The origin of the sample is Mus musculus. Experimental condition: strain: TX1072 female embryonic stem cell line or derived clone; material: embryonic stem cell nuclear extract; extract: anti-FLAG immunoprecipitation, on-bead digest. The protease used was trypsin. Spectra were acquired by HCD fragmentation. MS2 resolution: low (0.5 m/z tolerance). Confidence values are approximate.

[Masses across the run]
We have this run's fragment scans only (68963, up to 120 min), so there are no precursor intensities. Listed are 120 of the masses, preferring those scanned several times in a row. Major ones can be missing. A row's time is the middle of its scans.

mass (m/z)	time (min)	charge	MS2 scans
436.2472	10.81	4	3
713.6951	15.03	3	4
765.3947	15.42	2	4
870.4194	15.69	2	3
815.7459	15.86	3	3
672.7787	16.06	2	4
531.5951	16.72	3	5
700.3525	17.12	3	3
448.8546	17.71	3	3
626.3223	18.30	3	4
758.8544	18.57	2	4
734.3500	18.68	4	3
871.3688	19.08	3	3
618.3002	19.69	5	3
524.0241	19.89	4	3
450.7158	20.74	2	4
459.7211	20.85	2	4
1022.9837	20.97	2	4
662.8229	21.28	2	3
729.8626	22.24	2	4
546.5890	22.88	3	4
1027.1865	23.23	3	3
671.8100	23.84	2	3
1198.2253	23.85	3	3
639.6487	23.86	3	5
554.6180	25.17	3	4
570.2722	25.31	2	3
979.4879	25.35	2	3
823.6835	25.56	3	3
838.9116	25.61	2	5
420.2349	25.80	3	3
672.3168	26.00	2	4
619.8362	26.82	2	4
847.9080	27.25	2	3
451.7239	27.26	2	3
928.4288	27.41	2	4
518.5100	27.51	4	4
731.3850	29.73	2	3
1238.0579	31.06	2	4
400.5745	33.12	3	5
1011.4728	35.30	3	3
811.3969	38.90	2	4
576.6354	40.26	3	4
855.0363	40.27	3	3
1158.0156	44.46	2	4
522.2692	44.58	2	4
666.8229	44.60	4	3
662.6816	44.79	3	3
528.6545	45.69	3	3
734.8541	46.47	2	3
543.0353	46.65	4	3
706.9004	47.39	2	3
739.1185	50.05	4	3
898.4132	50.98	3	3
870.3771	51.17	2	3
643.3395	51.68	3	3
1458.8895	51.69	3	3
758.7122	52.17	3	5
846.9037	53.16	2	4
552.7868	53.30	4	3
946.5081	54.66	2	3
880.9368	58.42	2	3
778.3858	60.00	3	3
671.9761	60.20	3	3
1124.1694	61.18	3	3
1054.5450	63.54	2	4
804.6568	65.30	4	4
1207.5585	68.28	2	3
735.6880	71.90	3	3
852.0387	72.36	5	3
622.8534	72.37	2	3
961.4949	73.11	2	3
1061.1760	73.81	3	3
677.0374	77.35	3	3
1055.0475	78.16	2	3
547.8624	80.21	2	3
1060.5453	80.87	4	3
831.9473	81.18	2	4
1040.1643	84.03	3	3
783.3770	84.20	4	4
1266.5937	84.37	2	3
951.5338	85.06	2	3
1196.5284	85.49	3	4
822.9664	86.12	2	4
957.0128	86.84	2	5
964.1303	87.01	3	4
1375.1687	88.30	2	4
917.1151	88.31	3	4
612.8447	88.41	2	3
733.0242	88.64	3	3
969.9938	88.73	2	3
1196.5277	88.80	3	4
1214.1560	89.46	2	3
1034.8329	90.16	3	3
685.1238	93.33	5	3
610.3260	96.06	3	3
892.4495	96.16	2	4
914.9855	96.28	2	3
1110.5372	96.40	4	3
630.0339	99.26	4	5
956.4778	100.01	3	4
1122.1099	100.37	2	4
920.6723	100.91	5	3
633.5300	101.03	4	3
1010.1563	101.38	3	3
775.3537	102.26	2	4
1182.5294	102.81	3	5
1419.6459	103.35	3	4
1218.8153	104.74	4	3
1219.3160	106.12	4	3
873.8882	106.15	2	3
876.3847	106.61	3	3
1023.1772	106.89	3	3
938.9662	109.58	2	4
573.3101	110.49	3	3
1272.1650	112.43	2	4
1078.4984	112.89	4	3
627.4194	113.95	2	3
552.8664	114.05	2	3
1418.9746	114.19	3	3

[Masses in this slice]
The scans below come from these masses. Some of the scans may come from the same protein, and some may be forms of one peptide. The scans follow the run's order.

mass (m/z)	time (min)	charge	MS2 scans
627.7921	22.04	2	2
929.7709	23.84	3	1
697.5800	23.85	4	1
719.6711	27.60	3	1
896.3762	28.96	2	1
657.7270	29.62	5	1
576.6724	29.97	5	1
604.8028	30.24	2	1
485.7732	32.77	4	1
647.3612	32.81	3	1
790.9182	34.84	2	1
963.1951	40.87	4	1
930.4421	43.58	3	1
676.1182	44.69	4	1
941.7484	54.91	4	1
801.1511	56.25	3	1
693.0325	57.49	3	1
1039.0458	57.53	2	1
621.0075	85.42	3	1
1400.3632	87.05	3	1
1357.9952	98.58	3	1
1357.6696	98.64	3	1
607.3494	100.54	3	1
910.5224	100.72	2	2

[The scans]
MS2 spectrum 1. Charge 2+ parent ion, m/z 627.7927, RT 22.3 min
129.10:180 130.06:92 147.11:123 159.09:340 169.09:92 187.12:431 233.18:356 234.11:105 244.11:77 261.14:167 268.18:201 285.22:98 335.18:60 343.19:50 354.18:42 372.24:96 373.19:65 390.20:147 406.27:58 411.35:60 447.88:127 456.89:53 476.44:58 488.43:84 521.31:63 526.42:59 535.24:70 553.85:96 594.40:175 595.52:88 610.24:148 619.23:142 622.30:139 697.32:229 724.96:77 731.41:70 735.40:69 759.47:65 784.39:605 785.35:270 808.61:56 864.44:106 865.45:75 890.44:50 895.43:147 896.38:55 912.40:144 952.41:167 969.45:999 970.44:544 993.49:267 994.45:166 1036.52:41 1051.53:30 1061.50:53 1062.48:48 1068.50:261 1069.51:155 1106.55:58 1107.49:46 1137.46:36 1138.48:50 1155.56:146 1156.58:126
Sequence: VSVGQSCGFNEK
Match confidence: very likely
Annotated peaks: 129.10 -> y1-18, 147.11 -> y1, 159.09 -> a2, 169.09 -> b2-18, 187.12 -> b2, 268.18 -> b3-18, 343.19 -> b4, 372.24 -> y3-18, 390.20 -> y3, 447.88 -> y8-18^2+, 456.89 -> y8^2+, 594.40 -> y5, 595.52 -> y5 isotope, 697.32 -> y6, 784.39 -> y7, 785.35 -> y7 isotope, 865.45 -> b9, 895.43 -> y8-17, 896.38 -> y8-17 isotope, 912.40 -> y8, 952.41 -> y9-17, 969.45 -> y9, 970.44 -> y9 isotope, 1051.53 -> y10-17, 1068.50 -> y10, 1069.51 -> y10 isotope, 1137.46 -> y11-18, 1138.48 -> y11-17, 1155.56 -> y11, 1156.58 -> y11 isotope

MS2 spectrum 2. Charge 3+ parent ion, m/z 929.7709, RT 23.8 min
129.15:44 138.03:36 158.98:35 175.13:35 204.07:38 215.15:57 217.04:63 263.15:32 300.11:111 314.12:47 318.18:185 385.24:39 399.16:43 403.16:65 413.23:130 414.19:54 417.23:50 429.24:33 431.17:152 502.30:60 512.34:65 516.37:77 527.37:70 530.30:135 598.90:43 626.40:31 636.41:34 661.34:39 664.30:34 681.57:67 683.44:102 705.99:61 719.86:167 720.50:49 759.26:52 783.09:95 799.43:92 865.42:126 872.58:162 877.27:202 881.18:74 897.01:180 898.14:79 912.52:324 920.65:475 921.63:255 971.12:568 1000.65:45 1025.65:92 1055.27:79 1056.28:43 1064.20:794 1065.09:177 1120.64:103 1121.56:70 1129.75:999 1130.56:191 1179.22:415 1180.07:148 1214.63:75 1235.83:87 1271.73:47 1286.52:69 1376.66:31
Sequence: TDTLVMWTSGSSQNDTHKDRPPEGK
Match confidence: near certain
Annotated peaks: 129.15 -> y1-18, 158.98 -> immonium W, 204.07 -> y2, 217.04 -> b2, 300.11 -> b3-18, 318.18 -> b3, 413.23 -> b4-18 or y4-17, 431.17 -> b4, 512.34 -> b5-18, 527.37 -> y5, 530.30 -> b5, 661.34 -> b6, 683.44 -> y6, 877.27 -> y16^2+, 920.65 -> y17^2+, 971.12 -> y18^2+, 1064.20 -> y19^2+, 1120.64 -> y20-18^2+, 1129.75 -> y20^2+, 1179.22 -> y21^2+, 1235.83 -> y22^2+

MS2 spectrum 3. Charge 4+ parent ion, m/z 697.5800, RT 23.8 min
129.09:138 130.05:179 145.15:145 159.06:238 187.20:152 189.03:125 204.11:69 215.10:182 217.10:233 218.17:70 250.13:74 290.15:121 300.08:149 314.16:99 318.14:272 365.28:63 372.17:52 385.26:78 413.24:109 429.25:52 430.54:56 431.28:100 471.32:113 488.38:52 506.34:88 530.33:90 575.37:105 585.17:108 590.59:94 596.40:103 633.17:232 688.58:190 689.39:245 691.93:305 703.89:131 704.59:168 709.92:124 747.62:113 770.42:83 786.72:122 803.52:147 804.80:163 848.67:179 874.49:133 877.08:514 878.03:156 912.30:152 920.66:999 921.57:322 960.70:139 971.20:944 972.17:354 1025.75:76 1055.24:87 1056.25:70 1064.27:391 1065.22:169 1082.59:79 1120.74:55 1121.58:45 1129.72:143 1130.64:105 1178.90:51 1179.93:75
The same neutral mass as scan 2, in a different charge state and at about the same time. Recurring here: scan 2's b4, b5, y2, y16^2+, y17^2+, y18^2+, y19^2+ and y20^2+.
Sequence: TDTLVMWTSGSSQNDTHKDRPPEGK
Match confidence: near certain
Annotated peaks: 129.09 -> y1-18, 130.05 -> y1-17, 159.06 -> immonium W, 187.20 -> y2-17, 189.03 -> a2, 204.11 -> y2, 217.10 -> b2, 290.15 -> a3, 300.08 -> b3-18, 318.14 -> b3, 413.24 -> b4-18 or y4-17, 431.28 -> b4, 530.33 -> b5, 585.17 -> y16^3+, 709.92 -> y19^3+, 786.72 -> y21^3+ or b21^3+, 803.52 -> b15-18^2+, 804.80 -> y14^2+, 848.67 -> y15^2+, 877.08 -> y16^2+, 920.66 -> y17^2+, 971.20 -> y18^2+, 1064.27 -> y19^2+, 1120.74 -> y20-18^2+, 1129.72 -> y20^2+, 1179.93 -> b21^2+

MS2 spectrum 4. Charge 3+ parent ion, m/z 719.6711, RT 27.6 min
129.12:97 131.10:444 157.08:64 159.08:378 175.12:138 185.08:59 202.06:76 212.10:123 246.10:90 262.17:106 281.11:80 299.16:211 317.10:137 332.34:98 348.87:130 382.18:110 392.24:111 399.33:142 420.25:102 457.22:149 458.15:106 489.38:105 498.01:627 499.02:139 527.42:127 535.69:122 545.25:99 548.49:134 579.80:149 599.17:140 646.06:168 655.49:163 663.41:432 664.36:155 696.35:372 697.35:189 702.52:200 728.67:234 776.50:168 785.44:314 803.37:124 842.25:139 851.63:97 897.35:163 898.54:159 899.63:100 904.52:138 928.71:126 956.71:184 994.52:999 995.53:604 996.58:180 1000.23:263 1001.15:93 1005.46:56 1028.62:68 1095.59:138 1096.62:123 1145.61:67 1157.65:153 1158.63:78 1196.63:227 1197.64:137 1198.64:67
Sequence: SASGGDLNGCVTTPNSPSLHSR
Match confidence: near certain
Annotated peaks: 131.10 -> a2, 157.08 -> y1-18, 159.08 -> b2, 175.12 -> y1, 246.10 -> b3, 262.17 -> y2, 348.87 -> y6^2+, 382.18 -> y3-17, 392.24 -> y7^2+, 399.33 -> y3, 457.22 -> b6-18, 498.01 -> y9^2+, 548.49 -> y10^2+, 696.35 -> y6, 697.35 -> y6 isotope, 728.67 -> y14^2+, 776.50 -> y15-18^2+, 785.44 -> y15^2+, 842.25 -> y16^2+, 897.35 -> y8, 956.71 -> y19^2+, 994.52 -> y9, 995.53 -> y9 isotope, 1000.23 -> y20^2+, 1095.59 -> y10, 1145.61 -> b13-18, 1196.63 -> y11, 1197.64 -> y11 isotope

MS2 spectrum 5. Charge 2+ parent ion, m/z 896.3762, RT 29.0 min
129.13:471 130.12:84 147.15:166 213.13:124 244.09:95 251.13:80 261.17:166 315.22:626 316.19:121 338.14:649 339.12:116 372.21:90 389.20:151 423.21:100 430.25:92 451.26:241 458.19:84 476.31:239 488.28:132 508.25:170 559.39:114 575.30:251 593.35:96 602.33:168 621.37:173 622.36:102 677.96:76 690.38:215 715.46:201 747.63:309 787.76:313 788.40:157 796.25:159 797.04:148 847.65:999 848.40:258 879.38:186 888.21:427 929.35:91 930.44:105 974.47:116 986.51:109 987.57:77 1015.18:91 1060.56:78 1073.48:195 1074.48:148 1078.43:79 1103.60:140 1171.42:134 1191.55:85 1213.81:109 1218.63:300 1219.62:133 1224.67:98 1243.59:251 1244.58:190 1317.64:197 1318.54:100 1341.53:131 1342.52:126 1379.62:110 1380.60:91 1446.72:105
Sequence: AEHLGLSGADS(+79.97)DEDPAK
Match confidence: toss-up
Other possibilities: AEHLGLS(+79.97)GADSDEDPAK - toss-up
Annotated peaks under the best match: 129.13 -> y1-18, 147.15 -> y1, 315.22 -> y3, 338.14 -> b3, 423.21 -> a4, 430.25 -> y4, 451.26 -> b4, 476.31 -> b10^2+, 508.25 -> b5, 559.39 -> y5, 593.35 -> a6, 621.37 -> b6, 690.38 -> b7-18, 747.63 -> y15-98^2+, 787.76 -> b15^2+, 847.65 -> prec-98^2+, 888.21 -> prec-17^2+, 929.35 -> y9-98, 986.51 -> y10-98, 987.57 -> y10-98 isotope, 1073.48 -> y11-98, 1074.48 -> y11-98 isotope, 1171.42 -> y11, 1243.59 -> y13-98, 1244.58 -> y13-98 isotope, 1341.53 -> y13, 1342.52 -> y13 isotope, 1379.62 -> b14-98, 1380.60 -> b14-98 isotope

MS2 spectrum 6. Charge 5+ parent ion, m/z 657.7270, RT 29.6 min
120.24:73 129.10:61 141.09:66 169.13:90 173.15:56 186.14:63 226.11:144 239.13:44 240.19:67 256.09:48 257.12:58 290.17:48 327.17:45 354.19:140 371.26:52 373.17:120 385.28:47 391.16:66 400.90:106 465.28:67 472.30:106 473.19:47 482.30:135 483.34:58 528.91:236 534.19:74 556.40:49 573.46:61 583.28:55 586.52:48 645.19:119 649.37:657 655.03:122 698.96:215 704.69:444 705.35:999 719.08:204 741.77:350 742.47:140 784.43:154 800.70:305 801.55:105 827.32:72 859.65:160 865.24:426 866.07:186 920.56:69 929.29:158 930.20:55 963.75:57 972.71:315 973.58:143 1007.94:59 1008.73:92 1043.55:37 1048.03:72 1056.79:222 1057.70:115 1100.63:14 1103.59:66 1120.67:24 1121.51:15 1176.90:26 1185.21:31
Sequence: AAFTVTTPQQQPASQEYGAHLEEERSRPR
Match confidence: near certain
Annotated peaks: 120.24 -> immonium F, 290.17 -> b3, 373.17 -> b4-18, 391.16 -> b4, 400.90 -> y6^2+, 465.28 -> y7^2+, 472.30 -> b5-18, 586.52 -> y9^2+, 655.03 -> y10^2+, 704.69 -> y18^3+, 719.08 -> y12^2+, 800.70 -> y6 or y13^2+, 865.24 -> y14^2+ or y22^3+, 929.29 -> y15^2+ or y7, 972.71 -> y16^2+, 1007.94 -> y17^2+, 1056.79 -> y18^2+, 1120.67 -> y19^2+

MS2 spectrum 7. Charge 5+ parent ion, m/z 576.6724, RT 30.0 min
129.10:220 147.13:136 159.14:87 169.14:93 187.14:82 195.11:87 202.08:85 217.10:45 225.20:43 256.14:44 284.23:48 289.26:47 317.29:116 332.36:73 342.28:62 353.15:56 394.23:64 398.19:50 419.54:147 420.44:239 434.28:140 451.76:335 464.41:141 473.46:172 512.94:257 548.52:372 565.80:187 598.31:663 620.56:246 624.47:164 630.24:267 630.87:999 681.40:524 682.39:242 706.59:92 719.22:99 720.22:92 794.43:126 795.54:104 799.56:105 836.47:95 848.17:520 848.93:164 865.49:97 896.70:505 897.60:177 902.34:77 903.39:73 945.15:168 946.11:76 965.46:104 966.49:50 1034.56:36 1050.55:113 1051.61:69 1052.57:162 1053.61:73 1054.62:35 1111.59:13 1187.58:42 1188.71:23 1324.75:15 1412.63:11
Sequence: DGKDESSNSAPPPWSHHGQALGGSYGLK
Match confidence: near certain
Annotated peaks: 129.10 -> y1-18, 147.13 -> y1, 159.14 -> immonium W, 317.29 -> y3, 398.19 -> b4-18, 565.80 -> y16^3+, 598.31 -> y17^3+, 624.47 -> y6, 681.40 -> y7, 682.39 -> y7 isotope, 706.59 -> y14^2+, 719.22 -> b7, 794.43 -> y8, 799.56 -> y15^2+, 848.17 -> y16^2+, 865.49 -> y9, 896.70 -> y17^2+, 902.34 -> b9-18, 945.15 -> y18^2+, 1034.56 -> b20-18^2+, 1050.55 -> y11, 1051.61 -> y11 isotope, 1187.58 -> y12, 1188.71 -> y12 isotope, 1324.75 -> y13

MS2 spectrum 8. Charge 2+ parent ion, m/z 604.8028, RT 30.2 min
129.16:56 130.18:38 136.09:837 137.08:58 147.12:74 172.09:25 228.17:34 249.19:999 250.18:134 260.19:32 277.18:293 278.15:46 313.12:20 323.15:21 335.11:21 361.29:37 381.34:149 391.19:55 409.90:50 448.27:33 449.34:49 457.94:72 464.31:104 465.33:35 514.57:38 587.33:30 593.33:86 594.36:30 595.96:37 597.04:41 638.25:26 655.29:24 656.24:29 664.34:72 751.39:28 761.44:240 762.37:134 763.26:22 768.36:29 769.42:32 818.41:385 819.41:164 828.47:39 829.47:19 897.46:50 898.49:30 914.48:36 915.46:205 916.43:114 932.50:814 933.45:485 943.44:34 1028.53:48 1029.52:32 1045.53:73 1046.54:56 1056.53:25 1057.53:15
Sequence: YLNGPAECTIK
Match confidence: near certain
Annotated peaks: 129.16 -> y1-18, 147.12 -> y1, 249.19 -> a2, 260.19 -> y2, 277.18 -> b2, 361.29 -> y3, 381.34 -> y7^2+, 391.19 -> b3, 409.90 -> y8^2+, 448.27 -> b4, 464.31 -> y4, 465.33 -> y4 isotope, 593.33 -> y5, 594.36 -> y5 isotope, 595.96 -> prec-18^2+, 664.34 -> y6, 761.44 -> y7, 762.37 -> y7 isotope, 818.41 -> y8, 819.41 -> y8 isotope, 914.48 -> y9-18, 915.46 -> y9-17, 916.43 -> y9-17 isotope, 932.50 -> y9, 933.45 -> y9 isotope, 1028.53 -> y10-17, 1029.52 -> y10-17 isotope

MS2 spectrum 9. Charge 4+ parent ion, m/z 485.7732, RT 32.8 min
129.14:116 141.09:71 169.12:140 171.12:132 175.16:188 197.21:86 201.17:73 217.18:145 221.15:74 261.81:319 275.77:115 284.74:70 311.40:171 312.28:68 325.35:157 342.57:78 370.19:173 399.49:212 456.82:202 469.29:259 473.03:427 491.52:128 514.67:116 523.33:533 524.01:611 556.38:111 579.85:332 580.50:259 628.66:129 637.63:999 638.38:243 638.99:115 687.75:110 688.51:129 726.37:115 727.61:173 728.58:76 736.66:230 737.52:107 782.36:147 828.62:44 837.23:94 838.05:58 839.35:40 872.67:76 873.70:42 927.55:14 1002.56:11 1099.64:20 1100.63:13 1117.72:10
Sequence: VPASNPTDITFLKPQRR
Match confidence: near certain
Annotated peaks: 169.12 -> a2, 175.16 -> y1, 197.21 -> b2, 399.49 -> y6^2+, 469.29 -> b5, 473.03 -> y7^2+, 491.52 -> y12^3+, 523.33 -> y8^2+, 556.38 -> y4, 579.85 -> y9^2+, 628.66 -> y10-18^2+ or b12^2+, 637.63 -> y10^2+, 687.75 -> y11^2+, 727.61 -> y12-18^2+, 736.66 -> y12^2+, 782.36 -> b8, 837.23 -> y14^2+, 872.67 -> y15^2+

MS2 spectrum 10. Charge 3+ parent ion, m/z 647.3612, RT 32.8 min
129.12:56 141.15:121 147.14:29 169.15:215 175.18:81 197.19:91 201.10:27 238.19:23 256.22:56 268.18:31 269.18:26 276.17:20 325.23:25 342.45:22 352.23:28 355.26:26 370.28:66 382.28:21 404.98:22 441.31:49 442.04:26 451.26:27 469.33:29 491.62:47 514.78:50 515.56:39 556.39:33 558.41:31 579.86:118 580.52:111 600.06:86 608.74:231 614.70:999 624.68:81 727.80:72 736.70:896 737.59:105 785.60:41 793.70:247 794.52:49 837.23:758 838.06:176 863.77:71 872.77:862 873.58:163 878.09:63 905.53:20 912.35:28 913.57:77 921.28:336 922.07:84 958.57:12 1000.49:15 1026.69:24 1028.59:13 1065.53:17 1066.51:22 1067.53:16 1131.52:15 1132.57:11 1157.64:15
Same neutral mass as scan 9, at another charge and at about the same time. Shared peaks include scan 9's b2, b5, y1, y4, y9^2+, y12^2+, y14^2+ and y15^2+.
Sequence: VPASNPTDITFLKPQRR
Match confidence: near certain
Annotated peaks: 169.15 -> a2, 175.18 -> y1, 197.19 -> b2, 268.18 -> b3, 355.26 -> b4, 451.26 -> b5-18, 469.33 -> b5, 556.39 -> y4, 579.86 -> y9^2+, 608.74 -> y16-18^3+ or y16-17^3+, 614.70 -> y16^3+, 736.70 -> y12^2+, 793.70 -> y13^2+, 837.23 -> y14^2+, 872.77 -> y15^2+, 921.28 -> y16^2+

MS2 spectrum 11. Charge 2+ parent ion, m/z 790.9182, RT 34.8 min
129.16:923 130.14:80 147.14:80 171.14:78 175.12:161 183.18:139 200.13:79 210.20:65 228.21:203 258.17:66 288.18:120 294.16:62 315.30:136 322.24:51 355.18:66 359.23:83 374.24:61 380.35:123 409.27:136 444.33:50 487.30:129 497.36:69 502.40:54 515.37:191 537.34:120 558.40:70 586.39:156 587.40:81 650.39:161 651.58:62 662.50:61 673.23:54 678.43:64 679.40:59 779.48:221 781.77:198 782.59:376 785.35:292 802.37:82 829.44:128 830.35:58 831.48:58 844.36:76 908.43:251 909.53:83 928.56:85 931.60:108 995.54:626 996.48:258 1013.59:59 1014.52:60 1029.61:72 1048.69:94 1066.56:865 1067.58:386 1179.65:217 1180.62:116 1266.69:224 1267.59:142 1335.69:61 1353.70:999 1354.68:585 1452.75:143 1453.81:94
Sequence: KVSSLASEELQSFR
Match confidence: near certain
Annotated peaks: 175.12 -> y1, 200.13 -> a2, 210.20 -> b2-18, 228.21 -> b2, 315.30 -> b3, 322.24 -> y2, 374.24 -> a4, 409.27 -> y3, 487.30 -> a5, 497.36 -> b5-18, 515.37 -> b5, 537.34 -> y4, 558.40 -> a6, 586.39 -> b6, 650.39 -> y5, 651.58 -> y5 isotope, 779.48 -> y6, 781.77 -> prec-18^2+, 785.35 -> b8-17, 802.37 -> b8, 908.43 -> y7, 909.53 -> y7 isotope, 931.60 -> b9, 995.54 -> y8, 996.48 -> y8 isotope, 1066.56 -> y9, 1067.58 -> y9 isotope, 1179.65 -> y10, 1180.62 -> y10 isotope, 1266.69 -> y11, 1267.59 -> y11 isotope, 1335.69 -> y12-18, 1353.70 -> y12, 1354.68 -> y12 isotope, 1452.75 -> y13, 1453.81 -> y13 isotope

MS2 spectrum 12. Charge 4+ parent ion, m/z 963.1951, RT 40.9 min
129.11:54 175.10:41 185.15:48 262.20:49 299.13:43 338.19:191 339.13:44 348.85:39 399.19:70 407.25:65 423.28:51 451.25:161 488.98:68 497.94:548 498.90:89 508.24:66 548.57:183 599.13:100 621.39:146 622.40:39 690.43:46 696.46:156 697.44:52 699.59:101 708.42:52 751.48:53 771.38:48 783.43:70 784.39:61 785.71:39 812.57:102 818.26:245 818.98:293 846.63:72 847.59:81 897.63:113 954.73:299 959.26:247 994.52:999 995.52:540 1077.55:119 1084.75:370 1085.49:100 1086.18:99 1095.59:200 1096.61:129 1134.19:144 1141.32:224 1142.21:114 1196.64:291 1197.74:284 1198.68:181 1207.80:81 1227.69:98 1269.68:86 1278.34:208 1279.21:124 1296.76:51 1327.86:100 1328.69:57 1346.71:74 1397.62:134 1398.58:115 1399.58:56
Relative to scan 4, the neutral mass is about 1692.76 Da heavier. Recurring here: scan 4's y6, y6^2+, y8, y9, y9^2+, y10, y10^2+ and y11.
Sequence: AEHLGLSGADSDEDPAKSASGGDLNGCVTTPNSPSLHSR
Match confidence: near certain
Annotated peaks: 175.10 -> y1, 262.20 -> y2, 338.19 -> b3, 348.85 -> y6^2+, 399.19 -> y3, 423.28 -> a4, 451.25 -> b4, 497.94 -> y9^2+, 508.24 -> b5, 548.57 -> y10^2+, 599.13 -> y11^2+, 621.39 -> b6, 622.40 -> b6 isotope, 690.43 -> b7-18, 696.46 -> y6, 697.44 -> y6 isotope, 699.59 -> b14^2+, 708.42 -> b7, 783.43 -> y7, 847.59 -> b17^2+, 897.63 -> y8, 994.52 -> y9, 995.52 -> y9 isotope, 1077.55 -> y10-18 or y33^3+, 1084.75 -> b23^2+, 1095.59 -> y10, 1096.61 -> y10 isotope, 1134.19 -> y35^3+ or y23-18^2+, 1141.32 -> b24^2+, 1196.64 -> y11, 1278.34 -> b27^2+, 1327.86 -> b28^2+, 1397.62 -> b14, 1398.58 -> b14 isotope

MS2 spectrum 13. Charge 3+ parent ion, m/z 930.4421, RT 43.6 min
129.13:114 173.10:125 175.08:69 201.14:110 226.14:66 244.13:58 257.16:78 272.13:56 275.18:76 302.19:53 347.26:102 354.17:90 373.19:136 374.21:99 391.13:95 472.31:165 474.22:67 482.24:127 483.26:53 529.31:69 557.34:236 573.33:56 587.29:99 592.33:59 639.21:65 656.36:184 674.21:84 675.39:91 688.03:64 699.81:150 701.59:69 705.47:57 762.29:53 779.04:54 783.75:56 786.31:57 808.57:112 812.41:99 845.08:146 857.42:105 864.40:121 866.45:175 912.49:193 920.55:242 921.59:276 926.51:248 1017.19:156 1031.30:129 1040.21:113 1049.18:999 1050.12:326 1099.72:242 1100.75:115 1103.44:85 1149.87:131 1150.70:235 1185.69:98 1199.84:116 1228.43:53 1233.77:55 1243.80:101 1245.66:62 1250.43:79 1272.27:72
Sequence: AAFTVTTPQQQPASQEYGAHLEEER picked at isotope +1
Match confidence: likely
Annotated peaks: 175.08 -> y1, 272.13 -> b3-18, 373.19 -> b4-18, 391.13 -> b4, 472.31 -> b5-18, 573.33 -> b6-18, 674.21 -> b7-18, 675.39 -> y5, 699.81 -> y18^3+, 779.04 -> b15^2+, 808.57 -> y14^2+, 812.41 -> y6, 866.45 -> y7-17, 1040.21 -> y18-18^2+, 1049.18 -> y18^2+, 1099.72 -> y19^2+, 1103.44 -> y9, 1149.87 -> y20^2+, 1199.84 -> y21^2+, 1250.43 -> y22^2+

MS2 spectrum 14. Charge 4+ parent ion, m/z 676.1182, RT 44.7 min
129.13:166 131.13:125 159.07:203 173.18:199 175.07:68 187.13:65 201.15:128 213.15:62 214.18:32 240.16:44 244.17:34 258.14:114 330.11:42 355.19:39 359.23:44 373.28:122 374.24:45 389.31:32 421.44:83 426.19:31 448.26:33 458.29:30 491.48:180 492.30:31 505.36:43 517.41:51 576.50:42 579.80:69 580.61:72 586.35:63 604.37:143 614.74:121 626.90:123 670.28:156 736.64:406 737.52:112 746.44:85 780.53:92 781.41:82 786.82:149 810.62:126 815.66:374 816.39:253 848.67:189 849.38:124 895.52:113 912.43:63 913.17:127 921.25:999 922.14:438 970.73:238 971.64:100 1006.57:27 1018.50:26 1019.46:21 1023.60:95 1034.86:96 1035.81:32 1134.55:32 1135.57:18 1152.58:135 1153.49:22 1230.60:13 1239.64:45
Compared with scan 9, this peptide measures about 761.38 Da heavier. The peaks in common include that scan's y1, y9^2+, y12^2+ and y12^3+. Moved by the same mass: scan 9's b5 to 1230.60 (b13 here).
Sequence: SAVSCSVKVPASNPTDITFLKPQRR
Match confidence: very likely
Annotated peaks: 131.13 -> a2, 159.07 -> b2, 173.18 -> b4^2+, 175.07 -> y1, 240.16 -> b3-18, 258.14 -> b3, 448.26 -> b5, 491.48 -> y12^3+, 579.80 -> y9^2+, 614.74 -> y16^3+, 736.64 -> y12^2+, 786.82 -> y21^3+, 815.66 -> y22^3+, 848.67 -> y23^3+, 921.25 -> y16^2+, 970.73 -> y17^2+, 1034.86 -> y18^2+, 1230.60 -> b13

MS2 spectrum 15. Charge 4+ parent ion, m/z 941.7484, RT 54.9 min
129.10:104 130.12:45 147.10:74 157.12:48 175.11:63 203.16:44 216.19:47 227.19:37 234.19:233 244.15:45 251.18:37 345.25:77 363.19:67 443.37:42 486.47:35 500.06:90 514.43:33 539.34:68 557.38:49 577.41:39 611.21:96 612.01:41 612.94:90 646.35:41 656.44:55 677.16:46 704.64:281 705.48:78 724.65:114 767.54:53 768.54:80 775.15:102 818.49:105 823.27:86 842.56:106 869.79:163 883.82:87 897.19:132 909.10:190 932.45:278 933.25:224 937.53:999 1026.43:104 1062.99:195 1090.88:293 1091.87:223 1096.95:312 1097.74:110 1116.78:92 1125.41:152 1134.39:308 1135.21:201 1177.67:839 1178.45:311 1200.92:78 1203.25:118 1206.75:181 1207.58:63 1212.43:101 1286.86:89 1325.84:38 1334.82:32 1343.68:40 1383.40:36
Sequence: RQEIWERPEKPGLEDVELQGTRPELTVTIESK picked at isotope +1
Match confidence: very likely
Annotated peaks: 129.10 -> a1 or y1-18, 147.10 -> y1, 216.19 -> y2-18, 234.19 -> y2, 345.25 -> y3-18, 363.19 -> y3, 500.06 -> b7^2+, 577.41 -> y5, 612.94 -> b9^2+, 842.56 -> b6, 932.45 -> b15^2+, 1062.99 -> b27^3+, 1096.95 -> b28^3+, 1116.78 -> y10, 1134.39 -> b29^3+, 1177.67 -> b30^3+, 1203.25 -> y31^3+, 1325.84 -> y24-18^2+, 1383.40 -> y25^2+

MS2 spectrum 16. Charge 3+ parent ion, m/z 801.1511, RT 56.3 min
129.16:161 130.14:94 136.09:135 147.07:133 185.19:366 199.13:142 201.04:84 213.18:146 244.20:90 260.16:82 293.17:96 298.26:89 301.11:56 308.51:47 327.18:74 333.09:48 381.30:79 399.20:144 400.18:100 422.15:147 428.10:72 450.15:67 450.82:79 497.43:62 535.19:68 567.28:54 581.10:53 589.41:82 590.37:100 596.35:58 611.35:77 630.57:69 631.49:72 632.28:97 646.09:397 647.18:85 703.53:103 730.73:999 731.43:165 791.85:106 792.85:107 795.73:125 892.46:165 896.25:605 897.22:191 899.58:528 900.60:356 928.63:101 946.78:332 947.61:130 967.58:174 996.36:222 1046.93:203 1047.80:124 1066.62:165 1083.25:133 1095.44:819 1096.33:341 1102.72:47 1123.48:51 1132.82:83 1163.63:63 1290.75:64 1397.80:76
Sequence: VIPTVTPAKPKQEIPVLGSISVK
Match confidence: near certain
Annotated peaks: 129.16 -> y1-18, 147.07 -> y1, 185.19 -> a2, 213.18 -> b2, 333.09 -> y3, 450.15 -> y9^2+, 590.37 -> y6, 611.35 -> b6, 703.53 -> y7, 730.73 -> y21^3+, 896.25 -> y17^2+, 899.58 -> y9, 900.60 -> y9 isotope, 946.78 -> y18^2+, 996.36 -> y19^2+, 1046.93 -> y20^2+, 1095.44 -> y21^2+, 1132.82 -> b11, 1397.80 -> y13

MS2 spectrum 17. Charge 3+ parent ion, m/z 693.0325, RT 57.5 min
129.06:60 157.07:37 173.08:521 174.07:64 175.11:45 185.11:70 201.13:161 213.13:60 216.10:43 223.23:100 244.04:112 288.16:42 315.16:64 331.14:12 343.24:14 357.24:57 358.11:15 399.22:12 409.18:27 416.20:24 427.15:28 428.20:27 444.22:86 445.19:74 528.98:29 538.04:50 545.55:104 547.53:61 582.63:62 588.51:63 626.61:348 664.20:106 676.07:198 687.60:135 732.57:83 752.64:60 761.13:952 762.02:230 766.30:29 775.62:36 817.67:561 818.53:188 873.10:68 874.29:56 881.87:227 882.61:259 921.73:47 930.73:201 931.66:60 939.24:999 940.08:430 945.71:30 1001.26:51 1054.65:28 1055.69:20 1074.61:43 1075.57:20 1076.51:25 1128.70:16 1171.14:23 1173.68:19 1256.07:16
Sequence: SLNELGIKELYAWDNRR
Match confidence: near certain
Annotated peaks: 157.07 -> y1-18, 173.08 -> a2, 201.13 -> b2, 223.23 -> y3^2+, 315.16 -> b3, 331.14 -> y2, 409.18 -> y6^2+, 416.20 -> a4, 427.15 -> b4-17, 444.22 -> b4, 545.55 -> y13^3+, 547.53 -> y8^2+, 626.61 -> y15^3+, 664.20 -> y16^3+, 676.07 -> y10^2+, 732.57 -> y11^2+, 761.13 -> y12^2+, 817.67 -> y13^2+, 873.10 -> y14-18^2+, 881.87 -> y14^2+, 930.73 -> y15-17^2+, 939.24 -> y15^2+, 1076.51 -> y8-17

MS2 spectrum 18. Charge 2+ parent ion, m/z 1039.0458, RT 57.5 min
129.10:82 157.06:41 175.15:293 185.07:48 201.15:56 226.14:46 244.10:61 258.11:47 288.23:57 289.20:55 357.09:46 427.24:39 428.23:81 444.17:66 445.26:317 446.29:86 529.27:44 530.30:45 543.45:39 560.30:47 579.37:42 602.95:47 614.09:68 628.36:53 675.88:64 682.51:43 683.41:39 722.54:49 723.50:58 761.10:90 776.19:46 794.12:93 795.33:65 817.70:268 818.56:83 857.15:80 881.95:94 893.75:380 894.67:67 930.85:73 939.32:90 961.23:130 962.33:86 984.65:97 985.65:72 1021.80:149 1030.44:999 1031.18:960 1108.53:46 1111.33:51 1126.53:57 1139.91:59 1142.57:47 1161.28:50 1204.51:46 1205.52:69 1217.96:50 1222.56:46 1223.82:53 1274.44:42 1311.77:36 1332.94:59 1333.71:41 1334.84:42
Same neutral mass as scan 17, at another charge and at about the same time. The peaks in common include scan 17's b2, b4, y10^2+, y12^2+, y14^2+ and y15^2+.
Sequence: SLNELGIKELYAWDNRR
Match confidence: near certain
Annotated peaks: 157.06 -> y1-18, 175.15 -> y1, 201.15 -> b2, 428.23 -> y3-17 or b8^2+, 444.17 -> b4, 445.26 -> y3, 446.29 -> y3 isotope, 529.27 -> a5, 560.30 -> y4, 675.88 -> y10^2+, 761.10 -> y12^2+, 817.70 -> y13^2+ or y6, 881.95 -> y14^2+, 939.32 -> y15^2+, 984.65 -> b9, 985.65 -> b9 isotope, 1030.44 -> prec-18^2+, 1204.51 -> y9-18, 1205.52 -> y9-17, 1222.56 -> y9

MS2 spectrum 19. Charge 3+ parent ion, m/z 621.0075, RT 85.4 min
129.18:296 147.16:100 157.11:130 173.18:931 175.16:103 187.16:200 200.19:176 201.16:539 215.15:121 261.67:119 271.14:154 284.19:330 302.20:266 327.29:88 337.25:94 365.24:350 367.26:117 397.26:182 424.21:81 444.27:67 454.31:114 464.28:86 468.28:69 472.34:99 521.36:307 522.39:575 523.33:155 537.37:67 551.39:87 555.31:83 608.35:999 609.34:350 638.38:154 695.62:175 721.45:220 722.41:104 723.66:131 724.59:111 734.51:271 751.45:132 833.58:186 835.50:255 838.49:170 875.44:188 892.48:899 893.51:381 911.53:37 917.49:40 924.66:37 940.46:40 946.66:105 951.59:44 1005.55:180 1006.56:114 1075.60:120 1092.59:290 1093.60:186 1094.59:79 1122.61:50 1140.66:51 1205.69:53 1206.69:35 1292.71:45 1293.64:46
Sequence: SLTLGPSLSLGNISGVSMK
Match confidence: near certain
Annotated peaks: 129.18 -> y1-18, 147.16 -> y1, 173.18 -> a2, 201.16 -> b2, 284.19 -> b3-18, 302.20 -> b3, 365.24 -> y3, 397.26 -> b4-18, 444.27 -> a5, 454.31 -> b5-18, 464.28 -> y4, 472.34 -> b5, 521.36 -> y5, 551.39 -> b6-18, 608.35 -> y6, 609.34 -> y6 isotope, 695.62 -> y14^2+, 721.45 -> y7, 722.41 -> y7 isotope, 751.45 -> b8-18, 835.50 -> y8, 838.49 -> b9-18, 875.44 -> y9-17, 892.48 -> y9, 893.51 -> y9 isotope, 951.59 -> b10-18, 1005.55 -> y10, 1006.56 -> y10 isotope, 1075.60 -> y11-17, 1092.59 -> y11, 1093.60 -> y11 isotope, 1122.61 -> b12-18, 1140.66 -> b12, 1205.69 -> y12, 1206.69 -> y12 isotope, 1292.71 -> y13

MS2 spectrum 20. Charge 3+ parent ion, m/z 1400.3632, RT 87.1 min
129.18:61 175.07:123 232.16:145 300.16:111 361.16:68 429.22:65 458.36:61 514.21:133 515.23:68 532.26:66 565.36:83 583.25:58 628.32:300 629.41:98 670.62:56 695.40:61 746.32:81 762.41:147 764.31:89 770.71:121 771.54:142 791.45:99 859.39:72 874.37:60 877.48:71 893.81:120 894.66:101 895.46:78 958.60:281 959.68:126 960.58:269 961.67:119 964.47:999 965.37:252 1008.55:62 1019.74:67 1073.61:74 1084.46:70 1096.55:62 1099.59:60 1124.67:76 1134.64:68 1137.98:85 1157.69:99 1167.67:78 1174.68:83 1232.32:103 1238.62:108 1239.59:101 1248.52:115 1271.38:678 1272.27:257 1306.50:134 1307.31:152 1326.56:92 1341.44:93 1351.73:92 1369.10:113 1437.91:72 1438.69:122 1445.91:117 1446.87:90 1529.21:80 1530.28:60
Sequence: ESTLTSYIILQTEEKPSSLSTDGQDADDTLPSSIFGPKK
Match confidence: toss-up
Annotated peaks: 129.18 -> y1-18, 300.16 -> b3-18, 429.22 -> y4, 514.21 -> b5-18, 532.26 -> b5, 764.31 -> b7-18, 877.48 -> b8-18, 960.58 -> y9, 961.67 -> y9 isotope, 1008.55 -> b9, 1073.61 -> y10, 1157.69 -> y11-17, 1174.68 -> y11, 1232.32 -> y24^2+ or b23-18^2+

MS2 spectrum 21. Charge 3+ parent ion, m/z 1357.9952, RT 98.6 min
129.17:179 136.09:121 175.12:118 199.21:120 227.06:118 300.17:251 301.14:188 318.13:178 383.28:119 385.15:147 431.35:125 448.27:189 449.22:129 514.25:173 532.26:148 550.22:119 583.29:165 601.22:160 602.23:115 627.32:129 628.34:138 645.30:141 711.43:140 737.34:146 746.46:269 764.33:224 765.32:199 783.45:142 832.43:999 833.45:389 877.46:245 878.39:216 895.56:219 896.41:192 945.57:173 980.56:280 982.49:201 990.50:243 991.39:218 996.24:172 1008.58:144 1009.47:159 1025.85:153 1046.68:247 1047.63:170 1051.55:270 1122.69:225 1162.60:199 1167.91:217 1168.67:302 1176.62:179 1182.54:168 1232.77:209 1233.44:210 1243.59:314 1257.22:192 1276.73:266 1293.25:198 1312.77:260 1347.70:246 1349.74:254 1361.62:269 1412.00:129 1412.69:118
Sequence: ESTLTSYIILQTEEKPSSLSTDGQ(+0.98)DADDTLPSSIFGPK
Match confidence: toss-up
Other possibilities: ESTLTSYIILQTEEKPSSLSTDGQDADDTLPSSIFGPK picked at isotope +1 - long shot; ESTLTSYIILQ(+0.98)TEEKPSSLSTDGQDADDTLPSSIFGPK - long shot
Annotated peaks under the best match: 129.17 -> y1-18, 136.09 -> immonium Y, 199.21 -> b2-18, 300.17 -> b3-18, 318.13 -> b3, 431.35 -> b4, 448.27 -> y4, 514.25 -> b5-18, 532.26 -> b5, 764.33 -> b7-18, 832.43 -> y8, 833.45 -> y8 isotope, 877.46 -> b8-18, 895.56 -> b8, 945.57 -> y9, 980.56 -> a9, 990.50 -> b9-18, 1008.58 -> b9, 1046.68 -> y10, 1047.63 -> y10 isotope, 1168.67 -> y23^2+, 1276.73 -> y12, 1347.70 -> y13, 1361.62 -> y26^2+

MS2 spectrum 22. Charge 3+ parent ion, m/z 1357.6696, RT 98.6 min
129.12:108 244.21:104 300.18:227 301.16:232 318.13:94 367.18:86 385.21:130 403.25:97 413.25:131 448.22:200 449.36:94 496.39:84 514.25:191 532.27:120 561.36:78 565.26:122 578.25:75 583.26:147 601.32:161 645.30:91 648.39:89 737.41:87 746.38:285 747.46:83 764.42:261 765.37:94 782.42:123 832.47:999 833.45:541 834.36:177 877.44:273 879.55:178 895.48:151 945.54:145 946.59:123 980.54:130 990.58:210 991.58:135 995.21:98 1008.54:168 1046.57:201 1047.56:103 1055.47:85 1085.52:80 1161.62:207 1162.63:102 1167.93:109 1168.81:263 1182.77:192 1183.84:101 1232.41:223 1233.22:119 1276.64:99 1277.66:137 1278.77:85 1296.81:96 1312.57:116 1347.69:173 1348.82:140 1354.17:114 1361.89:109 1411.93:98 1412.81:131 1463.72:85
Sequence: ESTLTSYIILQTEEKPSSLSTDGQDADDTLPSSIFGPK
Match confidence: near certain
Annotated peaks: 129.12 -> y1-18, 244.21 -> y2, 300.18 -> b3-18, 301.16 -> y3, 318.13 -> b3, 403.25 -> a4, 413.25 -> b4-18, 448.22 -> y4, 514.25 -> b5-18, 532.27 -> b5, 561.36 -> y5, 601.32 -> b6-18, 648.39 -> y6, 764.42 -> b7-18, 765.37 -> b7-18 isotope, 782.42 -> b7, 832.47 -> y8, 833.45 -> y8 isotope, 877.44 -> b8-18, 895.48 -> b8, 945.54 -> y9, 980.54 -> a9, 990.58 -> b9-18, 991.58 -> b9-18 isotope, 1008.54 -> b9, 1046.57 -> y10, 1047.56 -> y10 isotope, 1161.62 -> y11, 1162.63 -> y11 isotope, 1167.93 -> y23^2+, 1232.41 -> y24^2+ or b23-18^2+, 1276.64 -> y12, 1296.81 -> y25^2+, 1347.69 -> y13, 1348.82 -> y13 isotope, 1411.93 -> y27^2+

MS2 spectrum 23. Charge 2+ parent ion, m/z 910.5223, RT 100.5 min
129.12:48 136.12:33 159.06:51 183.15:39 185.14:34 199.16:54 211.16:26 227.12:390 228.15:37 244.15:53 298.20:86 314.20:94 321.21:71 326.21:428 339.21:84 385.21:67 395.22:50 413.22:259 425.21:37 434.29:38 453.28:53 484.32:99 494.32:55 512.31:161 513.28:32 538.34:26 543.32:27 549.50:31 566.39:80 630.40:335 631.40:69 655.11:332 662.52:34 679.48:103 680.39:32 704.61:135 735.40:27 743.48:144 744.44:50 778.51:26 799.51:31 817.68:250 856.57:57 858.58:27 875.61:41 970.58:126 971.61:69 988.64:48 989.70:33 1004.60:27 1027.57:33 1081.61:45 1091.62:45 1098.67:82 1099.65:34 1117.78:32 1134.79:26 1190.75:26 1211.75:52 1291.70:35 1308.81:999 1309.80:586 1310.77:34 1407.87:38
Sequence: VSPEVPLQNILPVICAK
Match confidence: near certain
Annotated peaks: 129.12 -> y1-18, 159.06 -> a2, 321.21 -> y3, 385.21 -> a4, 395.22 -> b4-18, 413.22 -> b4, 434.29 -> y4, 484.32 -> a5, 494.32 -> b5-18, 512.31 -> b5, 513.28 -> b5 isotope, 630.40 -> y6, 631.40 -> y6 isotope, 655.11 -> y12^2+, 704.61 -> y13^2+, 743.48 -> y7, 744.44 -> y7 isotope, 817.68 -> y15^2+, 856.57 -> y8, 970.58 -> y9, 971.61 -> y9 isotope, 1081.61 -> y10-17, 1098.67 -> y10, 1099.65 -> y10 isotope, 1190.75 -> b11, 1211.75 -> y11, 1291.70 -> y12-17, 1308.81 -> y12, 1309.80 -> y12 isotope, 1407.87 -> y13

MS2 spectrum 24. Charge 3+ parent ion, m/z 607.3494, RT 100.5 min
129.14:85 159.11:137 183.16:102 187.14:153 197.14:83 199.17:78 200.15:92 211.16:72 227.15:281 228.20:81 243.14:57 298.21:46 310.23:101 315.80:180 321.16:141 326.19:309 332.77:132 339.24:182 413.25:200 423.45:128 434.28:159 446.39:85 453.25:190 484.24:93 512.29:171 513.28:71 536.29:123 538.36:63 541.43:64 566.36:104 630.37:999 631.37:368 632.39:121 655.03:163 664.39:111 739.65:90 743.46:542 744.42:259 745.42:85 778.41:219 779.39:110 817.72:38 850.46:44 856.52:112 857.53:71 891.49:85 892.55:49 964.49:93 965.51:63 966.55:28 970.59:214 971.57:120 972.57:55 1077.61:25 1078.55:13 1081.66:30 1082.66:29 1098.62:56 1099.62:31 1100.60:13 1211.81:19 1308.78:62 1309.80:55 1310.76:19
Same neutral mass as scan 23, at another charge and at about the same time. Recurring here: that scan's y7, y8, y9, y10, y11, y12, y12^2+ and y15^2+.
Sequence: VSPEVPLQNILPVICAK
Match confidence: near certain
Annotated peaks: 129.14 -> y1-18, 159.11 -> a2, 187.14 -> b2, 200.15 -> y2-18, 315.80 -> y6^2+, 321.16 -> y3, 413.25 -> b4, 434.28 -> y4, 512.29 -> b5, 513.28 -> b5 isotope, 630.37 -> y6, 631.37 -> y6 isotope, 655.03 -> y12^2+, 743.46 -> y7, 744.42 -> y7 isotope, 817.72 -> y15^2+, 850.46 -> b8, 856.52 -> y8, 857.53 -> y8 isotope, 964.49 -> b9, 965.51 -> b9 isotope, 970.59 -> y9, 971.57 -> y9 isotope, 1077.61 -> b10, 1078.55 -> b10 isotope, 1081.66 -> y10-17, 1098.62 -> y10, 1099.62 -> y10 isotope, 1211.81 -> y11, 1308.78 -> y12, 1309.80 -> y12 isotope

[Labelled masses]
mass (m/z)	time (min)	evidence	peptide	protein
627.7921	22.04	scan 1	VSVGQSCGFNEK	Cobl
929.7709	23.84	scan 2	TDTLVMWTSGSSQNDTHKDRPPEGK	Znf318
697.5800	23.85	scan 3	TDTLVMWTSGSSQNDTHKDRPPEGK	Znf318
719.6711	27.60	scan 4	SASGGDLNGCVTTPNSPSLHSR	Cobl
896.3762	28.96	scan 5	AEHLGLSGADS(+79.97)DEDPAK (site uncertain)	Cobl
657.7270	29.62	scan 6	AAFTVTTPQQQPASQEYGAHLEEERSRPR	a variant or close relative of Cobl
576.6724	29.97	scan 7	DGKDESSNSAPPPWSHHGQALGGSYGLK	Cobl
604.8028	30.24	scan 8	YLNGPAECTIK	Cobl
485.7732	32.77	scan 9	VPASNPTDITFLKPQRR	Cobl
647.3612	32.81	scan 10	VPASNPTDITFLKPQRR	Cobl
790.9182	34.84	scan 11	KVSSLASEELQSFR	Cobl
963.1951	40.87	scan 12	AEHLGLSGADSDEDPAKSASGGDLNGCVTTPNSPSLHSR	Cobl
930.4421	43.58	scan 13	AAFTVTTPQQQPASQEYGAHLEEER picked at isotope +1 (uncertain)	Cobl, if the peptide is right
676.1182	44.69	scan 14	SAVSCSVKVPASNPTDITFLKPQRR	Cobl
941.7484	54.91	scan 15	RQEIWERPEKPGLEDVELQGTRPELTVTIESK picked at isotope +1	Znf318
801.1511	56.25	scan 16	VIPTVTPAKPKQEIPVLGSISVK	Znf318
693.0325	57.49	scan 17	SLNELGIKELYAWDNRR	Cobl
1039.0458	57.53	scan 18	SLNELGIKELYAWDNRR	Cobl
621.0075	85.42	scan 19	SLTLGPSLSLGNISGVSMK	Cobl
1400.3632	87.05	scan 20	ESTLTSYIILQTEEKPSSLSTDGQDADDTLPSSIFGPKK (uncertain)	Cobl, if the peptide is right
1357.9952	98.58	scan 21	ESTLTSYIILQTEEKPSSLSTDGQ(+0.98)DADDTLPSSIFGPK (uncertain)	Cobl, if the peptide is right
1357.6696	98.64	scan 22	ESTLTSYIILQTEEKPSSLSTDGQDADDTLPSSIFGPK	Cobl
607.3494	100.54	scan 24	VSPEVPLQNILPVICAK	Cobl
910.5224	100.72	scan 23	VSPEVPLQNILPVICAK	Cobl

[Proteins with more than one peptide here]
- Scans 1, 4, 5, 6, 7, 8, 9, 10, 11, 12, 14, 17, 18, 19, 22, 23 and 24: 14 peptides of Protein cordon-bleu (Cobl, Q5NBX1) or of its close relatives. Scans 13, 20 and 21 may belong here too.
- Scans 2, 3, 15 and 16: 3 peptides of Zinc finger protein 318 (Znf318, Q99PP2). These scans cover residues 860-882, 1720-1744 and 1918-1949 of its 2237 residues.